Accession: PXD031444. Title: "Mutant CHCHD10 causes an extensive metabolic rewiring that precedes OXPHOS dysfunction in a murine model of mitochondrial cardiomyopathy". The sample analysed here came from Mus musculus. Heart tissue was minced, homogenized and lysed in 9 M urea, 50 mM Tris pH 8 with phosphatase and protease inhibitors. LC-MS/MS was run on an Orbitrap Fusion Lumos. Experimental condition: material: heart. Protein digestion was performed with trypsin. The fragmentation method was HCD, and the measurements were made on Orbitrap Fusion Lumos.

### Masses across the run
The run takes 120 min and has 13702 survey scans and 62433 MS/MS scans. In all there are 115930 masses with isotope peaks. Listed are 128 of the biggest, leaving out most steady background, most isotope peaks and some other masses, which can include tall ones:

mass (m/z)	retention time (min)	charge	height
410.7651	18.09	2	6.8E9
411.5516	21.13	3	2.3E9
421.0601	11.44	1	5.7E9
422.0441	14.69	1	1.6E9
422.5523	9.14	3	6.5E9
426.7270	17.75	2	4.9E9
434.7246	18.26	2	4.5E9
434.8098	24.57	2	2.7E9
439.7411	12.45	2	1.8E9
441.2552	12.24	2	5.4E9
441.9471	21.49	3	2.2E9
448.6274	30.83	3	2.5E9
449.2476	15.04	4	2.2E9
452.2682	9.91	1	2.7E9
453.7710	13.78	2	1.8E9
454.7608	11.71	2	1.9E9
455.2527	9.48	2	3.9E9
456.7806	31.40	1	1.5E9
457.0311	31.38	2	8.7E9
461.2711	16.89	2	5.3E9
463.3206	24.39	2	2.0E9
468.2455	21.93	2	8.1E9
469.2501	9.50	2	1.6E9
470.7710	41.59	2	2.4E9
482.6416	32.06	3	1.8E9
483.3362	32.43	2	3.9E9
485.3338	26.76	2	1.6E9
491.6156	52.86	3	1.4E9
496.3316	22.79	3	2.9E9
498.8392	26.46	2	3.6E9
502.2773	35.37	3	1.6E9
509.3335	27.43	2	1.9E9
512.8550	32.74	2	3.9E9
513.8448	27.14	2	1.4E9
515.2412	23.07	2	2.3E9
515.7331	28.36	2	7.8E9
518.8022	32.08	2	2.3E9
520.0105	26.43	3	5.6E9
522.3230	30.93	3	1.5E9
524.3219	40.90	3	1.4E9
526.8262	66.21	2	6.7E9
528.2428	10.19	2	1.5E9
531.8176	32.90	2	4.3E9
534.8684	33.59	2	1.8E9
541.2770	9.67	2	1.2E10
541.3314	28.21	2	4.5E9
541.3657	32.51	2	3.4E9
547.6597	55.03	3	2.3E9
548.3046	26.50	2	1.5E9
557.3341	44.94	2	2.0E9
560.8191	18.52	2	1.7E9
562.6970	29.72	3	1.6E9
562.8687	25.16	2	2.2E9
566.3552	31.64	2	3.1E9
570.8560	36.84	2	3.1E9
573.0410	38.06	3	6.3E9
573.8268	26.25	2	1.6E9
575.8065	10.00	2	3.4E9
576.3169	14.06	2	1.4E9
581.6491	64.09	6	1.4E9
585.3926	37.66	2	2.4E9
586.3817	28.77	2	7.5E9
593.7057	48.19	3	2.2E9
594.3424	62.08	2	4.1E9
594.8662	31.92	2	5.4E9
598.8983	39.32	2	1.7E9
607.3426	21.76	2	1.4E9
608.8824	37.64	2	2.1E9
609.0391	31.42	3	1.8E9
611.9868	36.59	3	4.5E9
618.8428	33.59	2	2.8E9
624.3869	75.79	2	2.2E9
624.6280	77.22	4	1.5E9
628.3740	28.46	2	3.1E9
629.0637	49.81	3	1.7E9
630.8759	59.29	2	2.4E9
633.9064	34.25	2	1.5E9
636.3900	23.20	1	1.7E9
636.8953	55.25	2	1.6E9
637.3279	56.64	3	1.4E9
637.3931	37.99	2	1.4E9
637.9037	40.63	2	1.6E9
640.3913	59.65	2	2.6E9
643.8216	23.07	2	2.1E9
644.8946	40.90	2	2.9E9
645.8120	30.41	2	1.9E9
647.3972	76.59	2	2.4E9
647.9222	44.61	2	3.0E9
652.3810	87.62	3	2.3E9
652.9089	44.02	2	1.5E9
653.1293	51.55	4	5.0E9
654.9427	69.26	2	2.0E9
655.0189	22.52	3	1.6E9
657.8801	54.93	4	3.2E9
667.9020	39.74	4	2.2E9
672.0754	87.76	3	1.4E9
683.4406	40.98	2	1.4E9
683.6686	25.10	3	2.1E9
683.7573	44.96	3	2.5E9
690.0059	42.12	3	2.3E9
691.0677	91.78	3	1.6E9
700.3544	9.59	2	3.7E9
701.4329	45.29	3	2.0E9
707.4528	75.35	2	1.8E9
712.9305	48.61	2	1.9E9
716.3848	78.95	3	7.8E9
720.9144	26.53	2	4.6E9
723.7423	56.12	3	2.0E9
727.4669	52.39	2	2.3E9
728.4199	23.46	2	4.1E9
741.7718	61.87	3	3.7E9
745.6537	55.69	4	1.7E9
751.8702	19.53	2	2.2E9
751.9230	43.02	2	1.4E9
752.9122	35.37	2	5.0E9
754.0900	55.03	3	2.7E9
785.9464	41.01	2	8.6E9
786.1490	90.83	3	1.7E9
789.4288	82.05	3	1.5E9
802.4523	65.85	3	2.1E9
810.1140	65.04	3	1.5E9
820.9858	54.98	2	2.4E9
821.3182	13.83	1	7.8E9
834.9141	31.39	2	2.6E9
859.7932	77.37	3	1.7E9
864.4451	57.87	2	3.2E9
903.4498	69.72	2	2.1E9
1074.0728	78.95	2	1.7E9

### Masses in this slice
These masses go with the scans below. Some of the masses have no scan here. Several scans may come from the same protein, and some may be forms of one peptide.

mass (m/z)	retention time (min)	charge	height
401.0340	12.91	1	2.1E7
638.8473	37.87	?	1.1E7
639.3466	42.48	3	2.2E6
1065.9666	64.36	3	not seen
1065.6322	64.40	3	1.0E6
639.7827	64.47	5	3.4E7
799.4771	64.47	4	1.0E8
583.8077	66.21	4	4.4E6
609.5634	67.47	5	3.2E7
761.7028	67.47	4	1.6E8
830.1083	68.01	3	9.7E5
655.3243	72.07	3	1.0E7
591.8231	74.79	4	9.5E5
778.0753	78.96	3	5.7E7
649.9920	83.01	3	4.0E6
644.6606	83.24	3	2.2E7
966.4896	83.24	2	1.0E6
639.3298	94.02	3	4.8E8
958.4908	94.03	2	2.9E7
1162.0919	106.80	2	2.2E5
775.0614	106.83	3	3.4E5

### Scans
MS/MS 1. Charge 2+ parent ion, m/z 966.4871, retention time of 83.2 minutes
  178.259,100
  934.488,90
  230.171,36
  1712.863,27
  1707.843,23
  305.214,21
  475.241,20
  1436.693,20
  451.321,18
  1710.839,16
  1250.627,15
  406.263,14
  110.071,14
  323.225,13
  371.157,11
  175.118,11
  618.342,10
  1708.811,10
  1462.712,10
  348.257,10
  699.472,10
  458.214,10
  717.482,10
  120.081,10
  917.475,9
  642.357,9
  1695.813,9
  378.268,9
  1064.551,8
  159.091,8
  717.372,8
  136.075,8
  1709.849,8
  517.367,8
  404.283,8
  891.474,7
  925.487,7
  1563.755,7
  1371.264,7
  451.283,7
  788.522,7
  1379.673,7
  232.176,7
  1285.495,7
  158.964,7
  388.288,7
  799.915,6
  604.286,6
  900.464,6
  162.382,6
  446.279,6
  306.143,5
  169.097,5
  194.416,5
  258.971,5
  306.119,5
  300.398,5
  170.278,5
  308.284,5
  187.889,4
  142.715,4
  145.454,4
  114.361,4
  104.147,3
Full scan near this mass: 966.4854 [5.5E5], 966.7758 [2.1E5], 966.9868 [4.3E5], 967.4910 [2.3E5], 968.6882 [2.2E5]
What it could be:
#1 [TMTpro]-TM[Oxidation]EWFTVLEHYR, near certain, 99%
Peak labels: Imm-H (110.071); Imm-F (120.081); Imm-Y (136.075); Imm-W (159.091); y1 (175.118); cleaved tag (305.214); a1 (378.268); b1 (406.263); y3-NH3 (458.214); y3 (475.241); y4 (604.286); b3-CH4SO (618.342); y5 (717.372); y7-NH3 (900.464); y7 (917.475); p-CH4SO^2 (934.488); y8 (1064.551); y9 (1250.627); y10 (1379.673); y11-CH4SO (1462.712)

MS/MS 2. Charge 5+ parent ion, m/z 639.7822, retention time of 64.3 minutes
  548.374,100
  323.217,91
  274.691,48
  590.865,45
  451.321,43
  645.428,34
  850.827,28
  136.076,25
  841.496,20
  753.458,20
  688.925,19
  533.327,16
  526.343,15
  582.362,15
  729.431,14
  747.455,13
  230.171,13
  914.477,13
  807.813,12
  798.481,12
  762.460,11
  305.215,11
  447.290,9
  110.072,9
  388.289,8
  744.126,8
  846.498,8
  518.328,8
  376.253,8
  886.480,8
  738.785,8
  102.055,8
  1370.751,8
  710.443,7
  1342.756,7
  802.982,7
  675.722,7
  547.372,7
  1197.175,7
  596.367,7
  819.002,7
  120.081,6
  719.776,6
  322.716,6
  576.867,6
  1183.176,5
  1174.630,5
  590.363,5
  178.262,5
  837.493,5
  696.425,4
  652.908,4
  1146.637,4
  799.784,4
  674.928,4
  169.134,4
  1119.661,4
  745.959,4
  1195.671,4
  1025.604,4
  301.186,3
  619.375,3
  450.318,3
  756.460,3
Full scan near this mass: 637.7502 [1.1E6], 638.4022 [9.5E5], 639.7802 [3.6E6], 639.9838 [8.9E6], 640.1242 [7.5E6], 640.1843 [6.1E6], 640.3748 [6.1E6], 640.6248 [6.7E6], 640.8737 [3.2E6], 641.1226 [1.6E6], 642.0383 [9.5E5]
What it could be:
#1 [TMTpro]-AAATK[TMTpro]EPVFIPRPGITYEPPK[TMTpro], near certain, 99%
Peak labels: Imm-E (102.055); Imm-F (120.081); Imm-Y (136.076); y2^2 (274.691); cleaved tag (305.215); y3^2 (323.217); b1 (376.253); b2 (447.290); y1 (451.321); b3 (518.328); b5^2 (526.343); y2 (548.374); b6^2 (590.865); b4 (619.375); y3 (645.428); b8^2 (688.925); b15^3 (719.776); b16^3 (753.458); y4-H2O (756.460); b9^2 (762.460); b17^3 (807.813); b10^2 (819.002); b18^3 (850.827)

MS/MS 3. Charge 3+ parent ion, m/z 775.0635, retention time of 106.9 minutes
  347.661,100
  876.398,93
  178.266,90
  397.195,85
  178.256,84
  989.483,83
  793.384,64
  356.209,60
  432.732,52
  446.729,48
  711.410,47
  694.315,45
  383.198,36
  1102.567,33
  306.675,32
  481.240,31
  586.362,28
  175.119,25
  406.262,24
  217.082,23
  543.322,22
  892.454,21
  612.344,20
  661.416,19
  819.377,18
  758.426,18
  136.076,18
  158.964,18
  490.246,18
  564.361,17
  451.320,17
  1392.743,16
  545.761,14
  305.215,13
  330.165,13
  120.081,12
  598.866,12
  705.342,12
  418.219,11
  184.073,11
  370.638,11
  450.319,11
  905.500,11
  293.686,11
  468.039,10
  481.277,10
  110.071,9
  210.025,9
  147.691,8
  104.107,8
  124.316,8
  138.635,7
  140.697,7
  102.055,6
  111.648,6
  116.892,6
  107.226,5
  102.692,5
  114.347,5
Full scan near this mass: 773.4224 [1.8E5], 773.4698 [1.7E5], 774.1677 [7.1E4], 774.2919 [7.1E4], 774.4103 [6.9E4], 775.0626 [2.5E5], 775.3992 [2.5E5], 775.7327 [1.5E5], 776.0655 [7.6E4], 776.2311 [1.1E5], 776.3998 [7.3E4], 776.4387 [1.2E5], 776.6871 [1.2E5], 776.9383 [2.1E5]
What it could be:
#1 [TMTpro]-THC[Trioxidation]VVSELIIGNGYYFR, very likely, 90%
Peak labels: Imm-E (102.055); Imm-H (110.071); Imm-F (120.081); Imm-Y (136.076); y1 (175.119); SE internal (217.082); cleaved tag (305.215); SEL internal (330.165); b3^2 (347.661); b4^2 (397.195); b1 (406.262); b5^2 (446.729); b6-H2O^2 (481.240); b6^2 (490.246); b2 (543.322); b7-H2O^2 (545.761); b3 (694.315); y5 (705.342); b4 (793.384); y6 (819.377); y7 (876.398); b5 (892.454); y8 (989.483); y9 (1102.567)

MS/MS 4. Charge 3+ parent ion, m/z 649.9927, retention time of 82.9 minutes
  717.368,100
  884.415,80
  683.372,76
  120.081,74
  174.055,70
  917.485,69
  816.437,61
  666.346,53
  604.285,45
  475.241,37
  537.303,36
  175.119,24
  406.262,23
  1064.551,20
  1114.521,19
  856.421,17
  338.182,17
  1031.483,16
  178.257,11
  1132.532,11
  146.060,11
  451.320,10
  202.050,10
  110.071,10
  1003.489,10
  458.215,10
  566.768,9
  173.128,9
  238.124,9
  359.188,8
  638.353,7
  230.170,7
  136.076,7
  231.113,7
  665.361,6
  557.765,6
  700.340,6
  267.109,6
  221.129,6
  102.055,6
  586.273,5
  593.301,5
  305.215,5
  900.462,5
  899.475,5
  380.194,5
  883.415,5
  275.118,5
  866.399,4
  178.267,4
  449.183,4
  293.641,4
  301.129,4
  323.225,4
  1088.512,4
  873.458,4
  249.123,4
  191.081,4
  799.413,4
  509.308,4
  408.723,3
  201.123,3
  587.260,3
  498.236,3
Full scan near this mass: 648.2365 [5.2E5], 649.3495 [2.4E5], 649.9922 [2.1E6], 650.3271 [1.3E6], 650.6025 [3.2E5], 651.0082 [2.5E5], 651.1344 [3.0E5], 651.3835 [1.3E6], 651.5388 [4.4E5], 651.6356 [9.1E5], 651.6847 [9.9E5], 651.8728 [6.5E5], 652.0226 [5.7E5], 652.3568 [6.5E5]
Against scan 1, this peptide measures about 16.00 Da heavier. The peaks in common include scan 1's b1, y1, y3, y4, y5, y7 and y8.
What it could be:
#1 [TMTpro]-TMEW[Dioxidation]FTVLEHYR, very likely, 90%
Peak labels: Imm-E (102.055); Imm-H (110.071); Imm-F (120.081); Imm-Y (136.076); TV-CO internal (173.128); y1 (175.119); TV internal (201.123); FT-CO internal (221.129); FT-H2O internal (231.113); y3^2 (238.124); FT internal (249.123); EH internal (267.109); y4-H2O^2 (293.641); HY internal (301.129); cleaved tag (305.215); y2 (338.182); y5^2 (359.188); LEH internal (380.194); b1 (406.262); y6^2 (408.723); y3-NH3 (458.215); y3 (475.241); a2 (509.308); b2 (537.303); y4-H2O (586.273); y4-NH3 (587.260); y4 (604.285); a3 (638.353); b3 (666.346); y5-NH3 (700.340); y5 (717.368); y6-NH3 (799.413); y6 (816.437); a4 (856.421); b4-H2O (866.399); b4 (884.415); y7-H2O (899.475); y7-NH3 (900.462); y7 (917.485); a5 (1003.489); b5 (1031.483); y8 (1064.551); b6-H2O (1114.521); b6 (1132.532)

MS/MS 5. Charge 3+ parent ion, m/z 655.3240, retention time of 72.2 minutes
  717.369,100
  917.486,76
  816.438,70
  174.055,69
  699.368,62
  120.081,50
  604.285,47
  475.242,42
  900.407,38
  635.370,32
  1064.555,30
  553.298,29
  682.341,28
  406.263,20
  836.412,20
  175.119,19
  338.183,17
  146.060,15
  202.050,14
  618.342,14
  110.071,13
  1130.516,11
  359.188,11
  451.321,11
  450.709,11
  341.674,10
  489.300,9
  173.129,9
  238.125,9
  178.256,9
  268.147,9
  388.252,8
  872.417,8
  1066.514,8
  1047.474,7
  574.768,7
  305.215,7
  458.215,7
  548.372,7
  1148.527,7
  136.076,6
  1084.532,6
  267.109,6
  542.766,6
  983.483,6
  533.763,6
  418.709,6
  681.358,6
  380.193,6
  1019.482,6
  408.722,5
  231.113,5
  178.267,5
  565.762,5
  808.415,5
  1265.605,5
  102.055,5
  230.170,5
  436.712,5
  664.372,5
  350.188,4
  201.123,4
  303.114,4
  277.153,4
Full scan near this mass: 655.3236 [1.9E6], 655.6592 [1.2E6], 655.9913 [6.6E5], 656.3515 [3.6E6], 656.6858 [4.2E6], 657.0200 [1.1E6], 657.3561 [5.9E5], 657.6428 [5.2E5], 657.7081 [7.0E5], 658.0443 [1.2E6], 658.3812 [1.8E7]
Relative to scan 4, the neutral mass is about 15.99 Da heavier. Shared peaks include scan 4's y3^2, y4, y5, y5^2, y6, y6^2, y7 and y8. Moved by the same mass: that scan's b2 to 553.298, b3 to 682.341, b4 to 900.407, b5 to 1047.474, b6 to 1148.527.
What it could be:
#1 [TMTpro]-TM[Oxidation]EW[Dioxidation]FTVLEHYR, very likely, 90%
Peak labels: Imm-E (102.055); Imm-H (110.071); Imm-F (120.081); Imm-Y (136.076); TV-CO internal (173.129); y1 (175.119); TV internal (201.123); y3^2 (238.125); EH internal (267.109); cleaved tag (305.215); y2 (338.183); y5^2 (359.188); LEH internal (380.193); b1 (406.263); y6^2 (408.722); y3-NH3 (458.215); y3 (475.242); b2-CH4SO (489.300); b2 (553.298); y4 (604.285); b3-CH4SO (618.342); b3 (682.341); y5 (717.369); y6 (816.438); b4-CH4SO (836.412); a4 (872.417); b4 (900.407); y7 (917.486); b5-CH4SO (983.483); a5 (1019.482); b5 (1047.474); y8 (1064.555); b6-CH4SO (1084.532); b6-H2O (1130.516); b6 (1148.527); y9-NH3 (1265.605)

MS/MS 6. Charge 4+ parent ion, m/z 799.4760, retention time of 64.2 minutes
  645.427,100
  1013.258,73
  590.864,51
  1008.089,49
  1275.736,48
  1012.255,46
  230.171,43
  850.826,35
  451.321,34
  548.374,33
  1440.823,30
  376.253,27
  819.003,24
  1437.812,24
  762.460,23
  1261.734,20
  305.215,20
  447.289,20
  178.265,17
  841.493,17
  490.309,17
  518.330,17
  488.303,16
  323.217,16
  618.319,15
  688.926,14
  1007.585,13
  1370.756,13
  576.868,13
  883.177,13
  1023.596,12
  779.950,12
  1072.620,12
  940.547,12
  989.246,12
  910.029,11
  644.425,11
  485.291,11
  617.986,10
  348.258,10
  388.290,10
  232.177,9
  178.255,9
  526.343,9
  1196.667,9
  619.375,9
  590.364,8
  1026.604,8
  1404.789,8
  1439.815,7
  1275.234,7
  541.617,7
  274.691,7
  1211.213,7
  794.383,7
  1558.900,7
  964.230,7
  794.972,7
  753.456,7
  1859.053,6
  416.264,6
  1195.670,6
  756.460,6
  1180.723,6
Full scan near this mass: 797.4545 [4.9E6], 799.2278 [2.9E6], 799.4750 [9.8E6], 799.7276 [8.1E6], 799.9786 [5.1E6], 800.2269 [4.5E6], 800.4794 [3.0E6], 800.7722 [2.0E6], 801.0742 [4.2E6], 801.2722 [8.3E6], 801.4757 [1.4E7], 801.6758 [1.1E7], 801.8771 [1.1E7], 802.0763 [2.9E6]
Same neutral mass as scan 2, at another charge and at about the same time. Recurring here: scan 2's b10^2, b16^3, b18^3, y1, y2, y2^2, y3 and y3^2.
What it could be:
#1 [TMTpro]-AAATK[TMTpro]EPVFIPRPGITYEPPK[TMTpro], near certain, 99%
Peak labels: y2^2 (274.691); cleaved tag (305.215); y3^2 (323.217); a1 (348.258); b1 (376.253); b2 (447.289); y1 (451.321); b3 (518.330); b5^2 (526.343); y2 (548.374); b6^2 (590.864); b4 (619.375); y3 (645.427); b8^2 (688.926); b16^3 (753.456); y4-H2O (756.460); b9^2 (762.460); y11^2 (779.950); p-H2O^4 (794.972); b10^2 (819.003); b18^3 (850.826); b19^3 (883.177); y13^2 (910.029); y20^3 (940.547); y15^2 (1008.089); b6 (1180.723); b17^2 (1211.213); b18^2 (1275.736); y11 (1558.900)

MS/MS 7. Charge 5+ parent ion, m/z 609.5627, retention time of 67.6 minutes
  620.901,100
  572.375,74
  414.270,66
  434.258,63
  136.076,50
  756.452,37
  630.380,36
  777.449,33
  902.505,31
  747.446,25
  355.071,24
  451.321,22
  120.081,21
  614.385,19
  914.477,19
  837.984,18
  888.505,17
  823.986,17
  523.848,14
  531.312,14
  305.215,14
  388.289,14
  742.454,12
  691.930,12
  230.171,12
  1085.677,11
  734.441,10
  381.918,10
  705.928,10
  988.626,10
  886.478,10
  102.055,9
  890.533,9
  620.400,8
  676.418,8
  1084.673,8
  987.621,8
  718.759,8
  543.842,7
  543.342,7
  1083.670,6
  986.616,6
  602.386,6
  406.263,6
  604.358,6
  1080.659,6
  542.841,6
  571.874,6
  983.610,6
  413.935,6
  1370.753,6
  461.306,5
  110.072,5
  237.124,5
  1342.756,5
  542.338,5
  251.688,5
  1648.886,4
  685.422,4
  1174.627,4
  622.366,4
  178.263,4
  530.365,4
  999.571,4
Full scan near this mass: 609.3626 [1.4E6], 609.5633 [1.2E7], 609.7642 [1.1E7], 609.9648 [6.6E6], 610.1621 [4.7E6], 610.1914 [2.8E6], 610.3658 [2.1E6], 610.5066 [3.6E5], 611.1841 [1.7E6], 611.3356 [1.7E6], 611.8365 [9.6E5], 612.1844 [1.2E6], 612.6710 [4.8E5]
What it could be:
#1 [TMTpro]-EPVFIPRPGITYEPPK[TMTpro]YK[TMTpro], near certain, 99%
Peak labels: Imm-E (102.055); Imm-F (120.081); Imm-Y (136.076); cleaved tag (305.215); y4^3 (381.918); a1 (406.263); y5^3 (414.270); b1 (434.258); y1 (451.321); y3^2 (523.848); PK[TMTpro] internal (530.365); b2 (531.312); y4^2 (572.375); a3 (602.386); y2 (614.385); y5^2 (620.901); PRPGIT internal (622.366); b3 (630.380); y6-H2O^2 (676.418); y6^2 (685.422); b10^2 (705.928); y13^3 (718.759); b11-H2O^2 (747.446); b11^2 (756.452); b4 (777.449); b12^2 (837.984); b5 (890.533); b13^2 (902.505)

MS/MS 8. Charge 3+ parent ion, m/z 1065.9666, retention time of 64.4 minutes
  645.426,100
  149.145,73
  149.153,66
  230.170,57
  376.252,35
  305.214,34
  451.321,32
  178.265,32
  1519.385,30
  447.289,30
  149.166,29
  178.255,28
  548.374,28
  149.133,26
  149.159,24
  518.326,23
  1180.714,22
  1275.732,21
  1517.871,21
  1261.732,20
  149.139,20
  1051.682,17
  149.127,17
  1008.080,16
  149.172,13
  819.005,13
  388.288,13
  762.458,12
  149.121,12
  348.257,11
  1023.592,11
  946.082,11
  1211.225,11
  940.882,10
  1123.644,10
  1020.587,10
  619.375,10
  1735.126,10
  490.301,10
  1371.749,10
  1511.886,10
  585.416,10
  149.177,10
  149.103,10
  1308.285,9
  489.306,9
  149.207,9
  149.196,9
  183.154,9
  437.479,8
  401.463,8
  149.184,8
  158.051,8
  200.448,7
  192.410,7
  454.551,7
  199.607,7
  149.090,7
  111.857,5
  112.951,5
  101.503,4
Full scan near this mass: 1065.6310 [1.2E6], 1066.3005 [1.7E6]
What it could be:
#1 [TMTpro]-AAATK[TMTpro]EPVFIPRPGITYEPPK[TMTpro] as its M+1 isotope, near certain, 99%
Peak labels: cleaved tag (305.214); a1 (348.257); b1 (376.252); b2 (447.289); y1 (451.321); b3 (518.326); y2 (548.374); b4 (619.375); y3 (645.426); b9^2 (762.458); b10^2 (819.005); y15^2 (1008.080); b5 (1051.682); b6 (1180.714); b18^2 (1275.732)

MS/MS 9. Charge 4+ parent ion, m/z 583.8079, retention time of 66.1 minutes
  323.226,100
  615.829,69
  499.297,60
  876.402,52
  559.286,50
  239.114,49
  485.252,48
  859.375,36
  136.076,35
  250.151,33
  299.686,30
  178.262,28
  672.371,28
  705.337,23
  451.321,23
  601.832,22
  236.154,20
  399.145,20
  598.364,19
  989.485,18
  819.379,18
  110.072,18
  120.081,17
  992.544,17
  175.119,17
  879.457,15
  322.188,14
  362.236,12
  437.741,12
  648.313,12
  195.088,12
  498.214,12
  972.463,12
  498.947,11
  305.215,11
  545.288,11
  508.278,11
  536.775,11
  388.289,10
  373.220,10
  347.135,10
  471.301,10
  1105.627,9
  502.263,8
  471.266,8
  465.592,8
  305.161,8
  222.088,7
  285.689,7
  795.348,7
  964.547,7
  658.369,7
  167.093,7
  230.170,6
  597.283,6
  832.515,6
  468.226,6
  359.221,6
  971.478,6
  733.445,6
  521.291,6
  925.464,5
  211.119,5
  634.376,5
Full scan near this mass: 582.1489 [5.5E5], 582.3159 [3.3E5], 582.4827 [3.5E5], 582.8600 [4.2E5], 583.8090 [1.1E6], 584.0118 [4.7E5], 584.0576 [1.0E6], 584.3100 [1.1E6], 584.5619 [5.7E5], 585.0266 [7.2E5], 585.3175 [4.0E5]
Relative to scan 3, the neutral mass is about 9.03 Da heavier. Shared peaks include scan 3's y1, y5, y6, y7 and y8.
What it could be:
#1 [TMTpro]-THC[Carbamidomethyl]VVSELIIGNGYYFR, near certain, 99%
Peak labels: Imm-H (110.072); Imm-F (120.081); Imm-Y (136.076); y1 (175.119); y2-NH3 (305.161); cleaved tag (305.215); y2 (322.188); y3-NH3 (468.226); y3 (485.252); b7^2 (559.286); b8^2 (615.829); y4 (648.313); b9^2 (672.371); y5 (705.337); y6 (819.379); y7-NH3 (859.375); y7 (876.402); y8-NH3 (972.463); y8 (989.485)

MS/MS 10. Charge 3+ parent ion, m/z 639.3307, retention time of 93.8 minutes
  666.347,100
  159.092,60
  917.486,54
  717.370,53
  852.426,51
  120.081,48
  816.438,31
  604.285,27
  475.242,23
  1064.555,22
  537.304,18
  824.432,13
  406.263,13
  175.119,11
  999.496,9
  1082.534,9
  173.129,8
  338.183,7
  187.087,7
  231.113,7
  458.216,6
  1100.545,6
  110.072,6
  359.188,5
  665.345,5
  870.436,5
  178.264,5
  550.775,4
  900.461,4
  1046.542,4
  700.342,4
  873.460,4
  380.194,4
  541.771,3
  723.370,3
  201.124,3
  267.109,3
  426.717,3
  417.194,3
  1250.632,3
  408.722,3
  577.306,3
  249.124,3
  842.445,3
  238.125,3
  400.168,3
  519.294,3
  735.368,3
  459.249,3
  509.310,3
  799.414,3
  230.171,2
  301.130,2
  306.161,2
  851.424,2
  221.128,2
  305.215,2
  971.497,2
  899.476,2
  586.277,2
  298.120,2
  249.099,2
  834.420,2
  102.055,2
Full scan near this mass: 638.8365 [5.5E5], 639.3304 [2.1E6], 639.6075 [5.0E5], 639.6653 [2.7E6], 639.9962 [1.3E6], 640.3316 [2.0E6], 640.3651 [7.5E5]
Compared with scan 1, the neutral mass is about 15.99 Da lighter. The peaks in common include scan 1's b1, y1, y3, y4, y5, y7, y8 and y9.
What it could be:
#1 [TMTpro]-TMEWFTVLEHYR, near certain, 99%
Peak labels: Imm-E (102.055); Imm-H (110.072); Imm-F (120.081); Imm-W (159.092); TV-CO internal (173.129); y1 (175.119); TV internal (201.124); FT-CO internal (221.128); FT-H2O internal (231.113); y3^2 (238.125); EH-H2O internal (249.099); FT internal (249.124); EH internal (267.109); HY internal (301.130); cleaved tag (305.215); y2 (338.183); y5^2 (359.188); LEH internal (380.194); b1 (406.263); y6^2 (408.722); y3-NH3 (458.216); y7^2 (459.249); y3 (475.242); a2 (509.310); b2-H2O (519.294); b2 (537.304); y4-H2O (586.277); y4 (604.285); b3 (666.347); y5-NH3 (700.342); y5 (717.370); y6-NH3 (799.414); y6 (816.438); a4 (824.432); b4-H2O (834.420); b4 (852.426); y7-H2O (899.476); y7-NH3 (900.461); y7 (917.486); a5 (971.497); b5 (999.496); y8-H2O (1046.542); y8 (1064.555); b6-H2O (1082.534); b6 (1100.545); y9 (1250.632)

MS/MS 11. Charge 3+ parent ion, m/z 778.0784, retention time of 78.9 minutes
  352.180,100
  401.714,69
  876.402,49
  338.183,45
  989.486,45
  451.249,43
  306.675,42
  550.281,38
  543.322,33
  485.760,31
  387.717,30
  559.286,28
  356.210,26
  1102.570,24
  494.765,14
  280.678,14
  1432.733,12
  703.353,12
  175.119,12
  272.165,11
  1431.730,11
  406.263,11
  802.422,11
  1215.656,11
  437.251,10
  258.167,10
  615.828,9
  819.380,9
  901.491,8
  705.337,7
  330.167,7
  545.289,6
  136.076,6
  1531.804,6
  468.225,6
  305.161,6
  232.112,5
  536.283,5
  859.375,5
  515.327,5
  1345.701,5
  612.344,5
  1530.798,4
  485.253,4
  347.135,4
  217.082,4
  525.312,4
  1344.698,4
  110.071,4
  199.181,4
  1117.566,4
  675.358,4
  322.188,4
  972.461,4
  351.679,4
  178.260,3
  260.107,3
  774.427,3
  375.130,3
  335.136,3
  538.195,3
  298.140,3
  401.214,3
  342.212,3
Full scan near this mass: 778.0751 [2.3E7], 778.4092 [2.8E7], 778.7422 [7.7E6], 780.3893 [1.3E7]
The same neutral mass as scan 9, at another charge, but 13 min later. The peaks in common include scan 9's b8^2, y1, y2, y3, y5, y6, y7 and y8.
What it could be:
#1 [TMTpro]-THC[Carbamidomethyl]VVSELIIGNGYYFR, near certain, 99%
Peak labels: Imm-H (110.071); Imm-Y (136.076); y1 (175.119); SE internal (217.082); C[Carbamidomethyl]V-CO internal (232.112); C[Carbamidomethyl]V internal (260.107); b2^2 (272.165); y2-NH3 (305.161); y2 (322.188); SEL internal (330.167); NGY internal (335.136); b3^2 (352.180); b4^2 (401.714); b1 (406.263); b5^2 (451.249); y3-NH3 (468.225); y3 (485.253); b6-H2O^2 (485.760); b6^2 (494.765); a2 (515.327); b2-H2O (525.312); b2 (543.322); b7-H2O^2 (550.281); b7^2 (559.286); b8^2 (615.828); a3 (675.358); b3 (703.353); y5 (705.337); a4 (774.427); b4 (802.422); y6 (819.380); y7-NH3 (859.375); y7 (876.402); b5 (901.491); y8-NH3 (972.461); y8 (989.486); y9 (1102.570); b7 (1117.566); y10 (1215.656); y11 (1344.698); y11 iso1 (1345.701); y12 (1431.730); y12 iso1 (1432.733); y13 (1530.798); y13 iso1 (1531.804)

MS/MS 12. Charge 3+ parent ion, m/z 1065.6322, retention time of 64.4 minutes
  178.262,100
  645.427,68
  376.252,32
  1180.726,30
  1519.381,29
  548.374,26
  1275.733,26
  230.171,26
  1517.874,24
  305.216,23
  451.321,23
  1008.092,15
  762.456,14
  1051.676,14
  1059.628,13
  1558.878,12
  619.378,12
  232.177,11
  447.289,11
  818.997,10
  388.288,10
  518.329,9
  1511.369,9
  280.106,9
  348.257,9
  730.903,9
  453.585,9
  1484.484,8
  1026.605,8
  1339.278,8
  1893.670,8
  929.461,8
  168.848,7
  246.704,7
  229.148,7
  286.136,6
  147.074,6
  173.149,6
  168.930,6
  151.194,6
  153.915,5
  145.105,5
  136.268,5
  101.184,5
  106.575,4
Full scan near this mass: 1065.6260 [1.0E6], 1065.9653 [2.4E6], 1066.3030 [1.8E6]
The same neutral mass as scan 6, at another charge and at about the same time. The peaks in common include that scan's b9^2, b10^2, b18^2, y1, y2, y3, y11 and y15^2.
What it could be:
#1 [TMTpro]-AAATK[TMTpro]EPVFIPRPGITYEPPK[TMTpro], near certain, 99%
Peak labels: cleaved tag (305.216); a1 (348.257); b1 (376.252); b2 (447.289); y1 (451.321); b3 (518.329); y2 (548.374); b4 (619.378); y3 (645.427); b9^2 (762.456); b10^2 (818.997); y15^2 (1008.092); b5 (1051.676); p-H2O^3 (1059.628); b6 (1180.726); b18^2 (1275.733); y18^2 (1339.278); y11 (1558.878)

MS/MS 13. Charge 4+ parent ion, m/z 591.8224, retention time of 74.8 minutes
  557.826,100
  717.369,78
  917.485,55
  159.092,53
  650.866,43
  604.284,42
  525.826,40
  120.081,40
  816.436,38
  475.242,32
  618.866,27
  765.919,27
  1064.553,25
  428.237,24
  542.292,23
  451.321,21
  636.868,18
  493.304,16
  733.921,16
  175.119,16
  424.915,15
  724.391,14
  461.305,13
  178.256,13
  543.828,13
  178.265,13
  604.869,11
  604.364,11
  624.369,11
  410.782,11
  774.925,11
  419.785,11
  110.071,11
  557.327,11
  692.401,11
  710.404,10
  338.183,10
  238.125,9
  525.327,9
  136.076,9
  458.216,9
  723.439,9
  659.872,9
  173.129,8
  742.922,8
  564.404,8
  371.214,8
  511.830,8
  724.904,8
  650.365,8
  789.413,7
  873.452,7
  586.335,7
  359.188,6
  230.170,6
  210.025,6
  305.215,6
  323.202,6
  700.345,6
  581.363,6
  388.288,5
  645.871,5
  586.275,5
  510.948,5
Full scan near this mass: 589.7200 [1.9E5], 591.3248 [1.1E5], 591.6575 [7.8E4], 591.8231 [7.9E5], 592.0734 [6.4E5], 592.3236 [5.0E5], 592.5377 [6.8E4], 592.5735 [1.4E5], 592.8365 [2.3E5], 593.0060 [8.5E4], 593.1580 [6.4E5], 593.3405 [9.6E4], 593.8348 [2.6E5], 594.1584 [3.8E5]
Relative to scan 1, the neutral mass is about 432.30 Da heavier. The peaks in common include scan 1's y1, y3, y4, y5, y7 and y8.
What it could be:
#1 [TMTpro]-K[TMTpro]TM[Oxidation]EWFTVLEHYR, near certain, 99%
Peak labels: Imm-H (110.071); Imm-F (120.081); Imm-Y (136.076); Imm-W (159.092); y1 (175.119); y3^2 (238.125); cleaved tag (305.215); y2 (338.183); y5^2 (359.188); b2-H2O^2 (410.782); b2^2 (419.785); y3-NH3 (458.216); y3 (475.242); b3^2 (493.304); b4^2 (557.826); y4-H2O (586.275); y4 (604.284); b5^2 (650.866); y5-NH3 (700.345); y5 (717.369); b7-H2O^2 (765.919); b7^2 (774.925); y6 (816.436); y7 (917.485); y8 (1064.553)

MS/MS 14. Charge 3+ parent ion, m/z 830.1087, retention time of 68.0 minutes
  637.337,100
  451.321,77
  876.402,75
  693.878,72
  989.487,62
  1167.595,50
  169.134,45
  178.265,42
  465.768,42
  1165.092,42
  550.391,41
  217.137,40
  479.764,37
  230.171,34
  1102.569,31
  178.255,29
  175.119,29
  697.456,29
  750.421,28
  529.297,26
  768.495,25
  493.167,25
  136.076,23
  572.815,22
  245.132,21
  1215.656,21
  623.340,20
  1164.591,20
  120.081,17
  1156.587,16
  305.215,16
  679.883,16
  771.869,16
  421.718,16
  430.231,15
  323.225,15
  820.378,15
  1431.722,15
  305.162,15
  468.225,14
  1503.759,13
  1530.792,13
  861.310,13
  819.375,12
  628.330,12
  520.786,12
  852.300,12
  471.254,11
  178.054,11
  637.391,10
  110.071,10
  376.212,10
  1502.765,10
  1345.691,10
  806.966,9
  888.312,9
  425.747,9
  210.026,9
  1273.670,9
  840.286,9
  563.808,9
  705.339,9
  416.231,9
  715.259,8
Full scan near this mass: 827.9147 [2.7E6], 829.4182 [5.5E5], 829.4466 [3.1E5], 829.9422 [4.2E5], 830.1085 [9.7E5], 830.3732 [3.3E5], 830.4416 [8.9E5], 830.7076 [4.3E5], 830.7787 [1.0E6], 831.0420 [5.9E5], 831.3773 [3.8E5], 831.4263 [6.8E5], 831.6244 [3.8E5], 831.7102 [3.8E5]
Compared with scan 11, this peptide measures about 156.09 Da heavier. The peaks in common include that scan's y5, y6, y7, y8, y9, y10, y12 and y13. Moved by the same mass, divided by the ion's charge: scan 11's b3^2 to 430.231 (b4^2 here), b4^2 to 479.764 (b5^2 here), b5^2 to 529.297 (b6^2 here), b6^2 to 572.815 (b7^2 here), b7 to 1273.670 (b8 here).
What it could be:
#1 [TMTpro]-RTHC[Carbamidomethyl]VVSELIIGNGYYFR, near certain, 99%
Peak labels: Imm-H (110.071); Imm-F (120.081); Imm-Y (136.076); y1 (175.119); y2-NH3 (305.162); cleaved tag (305.215); b4-NH3^2 (421.718); b4^2 (430.231); y3-NH3 (468.225); b5-NH3^2 (471.254); b5^2 (479.764); b6-NH3^2 (520.786); b6^2 (529.297); b7-H2O^2 (563.808); b7^2 (572.815); b8-H2O^2 (628.330); b8^2 (637.337); b9^2 (693.878); y5 (705.339); b10^2 (750.421); b11^2 (806.966); y6 (819.375); y7 (876.402); y8 (989.487); y9 (1102.569); y10 (1215.656); b8 (1273.670); y12 (1431.722); y13 (1530.792)

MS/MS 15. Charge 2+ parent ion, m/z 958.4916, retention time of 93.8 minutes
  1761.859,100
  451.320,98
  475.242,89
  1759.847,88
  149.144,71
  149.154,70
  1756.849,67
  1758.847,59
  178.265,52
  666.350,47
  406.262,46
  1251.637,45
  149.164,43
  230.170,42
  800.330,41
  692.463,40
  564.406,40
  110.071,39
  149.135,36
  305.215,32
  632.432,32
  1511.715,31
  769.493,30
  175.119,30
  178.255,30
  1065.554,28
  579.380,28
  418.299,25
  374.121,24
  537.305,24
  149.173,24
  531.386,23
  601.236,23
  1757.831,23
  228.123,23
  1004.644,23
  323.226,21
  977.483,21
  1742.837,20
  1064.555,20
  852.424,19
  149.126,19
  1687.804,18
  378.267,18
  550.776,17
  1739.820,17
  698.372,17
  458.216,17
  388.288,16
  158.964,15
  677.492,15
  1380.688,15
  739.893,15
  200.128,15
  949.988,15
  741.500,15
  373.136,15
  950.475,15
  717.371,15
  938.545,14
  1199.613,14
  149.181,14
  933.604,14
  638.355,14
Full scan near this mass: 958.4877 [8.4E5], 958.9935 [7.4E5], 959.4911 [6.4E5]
The same neutral mass as scan 10, at another charge and at about the same time. Shared peaks include that scan's b1, b2, b3, b4, y1, y3, y5 and y8.
What it could be:
#1 [TMTpro]-TMEWFTVLEHYR, near certain, 99%
Peak labels: Imm-H (110.071); y1 (175.119); cleaved tag (305.215); a1 (378.267); b1 (406.262); y3-NH3 (458.216); y3 (475.242); b2 (537.305); a3 (638.355); b3 (666.350); y5 (717.371); b4 (852.424); p-NH3^2 (949.988); y8 (1064.555); b7 (1199.613)

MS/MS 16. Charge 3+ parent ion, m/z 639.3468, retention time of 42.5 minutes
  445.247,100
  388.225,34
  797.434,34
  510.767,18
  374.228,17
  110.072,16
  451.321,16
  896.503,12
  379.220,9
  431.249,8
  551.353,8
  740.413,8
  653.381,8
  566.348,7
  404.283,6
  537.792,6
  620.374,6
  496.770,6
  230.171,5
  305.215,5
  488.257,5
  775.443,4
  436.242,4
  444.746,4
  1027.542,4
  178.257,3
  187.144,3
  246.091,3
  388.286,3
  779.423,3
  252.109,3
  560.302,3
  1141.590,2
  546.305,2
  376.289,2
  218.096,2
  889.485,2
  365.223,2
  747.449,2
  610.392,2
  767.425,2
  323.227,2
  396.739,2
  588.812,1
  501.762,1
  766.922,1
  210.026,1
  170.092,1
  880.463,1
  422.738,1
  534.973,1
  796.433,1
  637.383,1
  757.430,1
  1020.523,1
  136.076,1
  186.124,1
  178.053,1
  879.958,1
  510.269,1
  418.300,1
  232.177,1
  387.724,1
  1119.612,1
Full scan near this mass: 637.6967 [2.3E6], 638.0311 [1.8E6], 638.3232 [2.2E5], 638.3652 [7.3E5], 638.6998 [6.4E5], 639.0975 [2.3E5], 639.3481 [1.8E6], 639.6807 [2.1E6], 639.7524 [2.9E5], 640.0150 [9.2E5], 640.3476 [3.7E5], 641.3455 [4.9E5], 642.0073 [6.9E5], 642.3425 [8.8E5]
What it could be:
#1 [TMTpro]-VFSHNMVGSSDK[TMTpro], near certain, 99%
Peak labels: Imm-H (110.072); NM-CO internal (218.096); NM internal (246.091); HN internal (252.109); cleaved tag (305.215); a1 (376.289); b4-H2O^2 (379.220); b4^2 (388.225); b1 (404.283); b5-H2O^2 (436.242); b5^2 (445.247); y1 (451.321); b6-H2O^2 (501.762); b6^2 (510.767); b2 (551.353); b7^2 (560.302); y2 (566.348); b8^2 (588.812); a3 (610.392); b3-H2O (620.374); y3 (653.381); y4 (740.413); a4 (747.449); b4-H2O (757.430); b4 (775.443); y5-H2O (779.423); y5 (797.434); b5 (889.485); y6 (896.503); b6 (1020.523); y7 (1027.542); y8 (1141.590)

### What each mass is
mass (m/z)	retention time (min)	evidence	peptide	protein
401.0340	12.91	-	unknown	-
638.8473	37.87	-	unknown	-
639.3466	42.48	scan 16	[TMTpro]-VFSHNMVGSSDK[TMTpro]	Mybpc3
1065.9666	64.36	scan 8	[TMTpro]-AAATK[TMTpro]EPVFIPRPGITYEPPK[TMTpro] as its M+1 isotope	Mybpc3
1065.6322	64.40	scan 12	[TMTpro]-AAATK[TMTpro]EPVFIPRPGITYEPPK[TMTpro]	Mybpc3
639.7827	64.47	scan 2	[TMTpro]-AAATK[TMTpro]EPVFIPRPGITYEPPK[TMTpro]	Mybpc3
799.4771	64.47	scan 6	[TMTpro]-AAATK[TMTpro]EPVFIPRPGITYEPPK[TMTpro]	Mybpc3
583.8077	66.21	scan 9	[TMTpro]-THC[Carbamidomethyl]VVSELIIGNGYYFR	Mybpc3
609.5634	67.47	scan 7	[TMTpro]-EPVFIPRPGITYEPPK[TMTpro]YK[TMTpro]	Mybpc3
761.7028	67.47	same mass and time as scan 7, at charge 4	[TMTpro]-EPVFIPRPGITYEPPK[TMTpro]YK[TMTpro]	Mybpc3
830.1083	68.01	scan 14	[TMTpro]-RTHC[Carbamidomethyl]VVSELIIGNGYYFR	Mybpc3
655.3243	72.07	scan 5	[TMTpro]-TM[Oxidation]EW[Dioxidation]FTVLEHYR	Mybpc3
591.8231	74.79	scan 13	[TMTpro]-K[TMTpro]TM[Oxidation]EWFTVLEHYR	Mybpc3
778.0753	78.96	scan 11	[TMTpro]-THC[Carbamidomethyl]VVSELIIGNGYYFR	Mybpc3
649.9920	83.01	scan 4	[TMTpro]-TMEW[Dioxidation]FTVLEHYR	Mybpc3
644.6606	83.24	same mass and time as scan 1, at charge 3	[TMTpro]-TM[Oxidation]EWFTVLEHYR	Mybpc3
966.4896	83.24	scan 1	[TMTpro]-TM[Oxidation]EWFTVLEHYR	Mybpc3
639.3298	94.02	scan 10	[TMTpro]-TMEWFTVLEHYR	Mybpc3
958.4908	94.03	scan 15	[TMTpro]-TMEWFTVLEHYR	Mybpc3
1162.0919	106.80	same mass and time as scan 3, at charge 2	[TMTpro]-THC[Trioxidation]VVSELIIGNGYYFR	Mybpc3
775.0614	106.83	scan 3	[TMTpro]-THC[Trioxidation]VVSELIIGNGYYFR	Mybpc3

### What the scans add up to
- Scans 1, 2, 3, 4, 5, 6, 7, 8, 9, 10, 11, 12, 13, 14, 15 and 16: 7 peptides of Myosin-binding protein C, cardiac-type (Mybpc3, O70468). These scans cover residues 1104-1169 of its 1270 residues.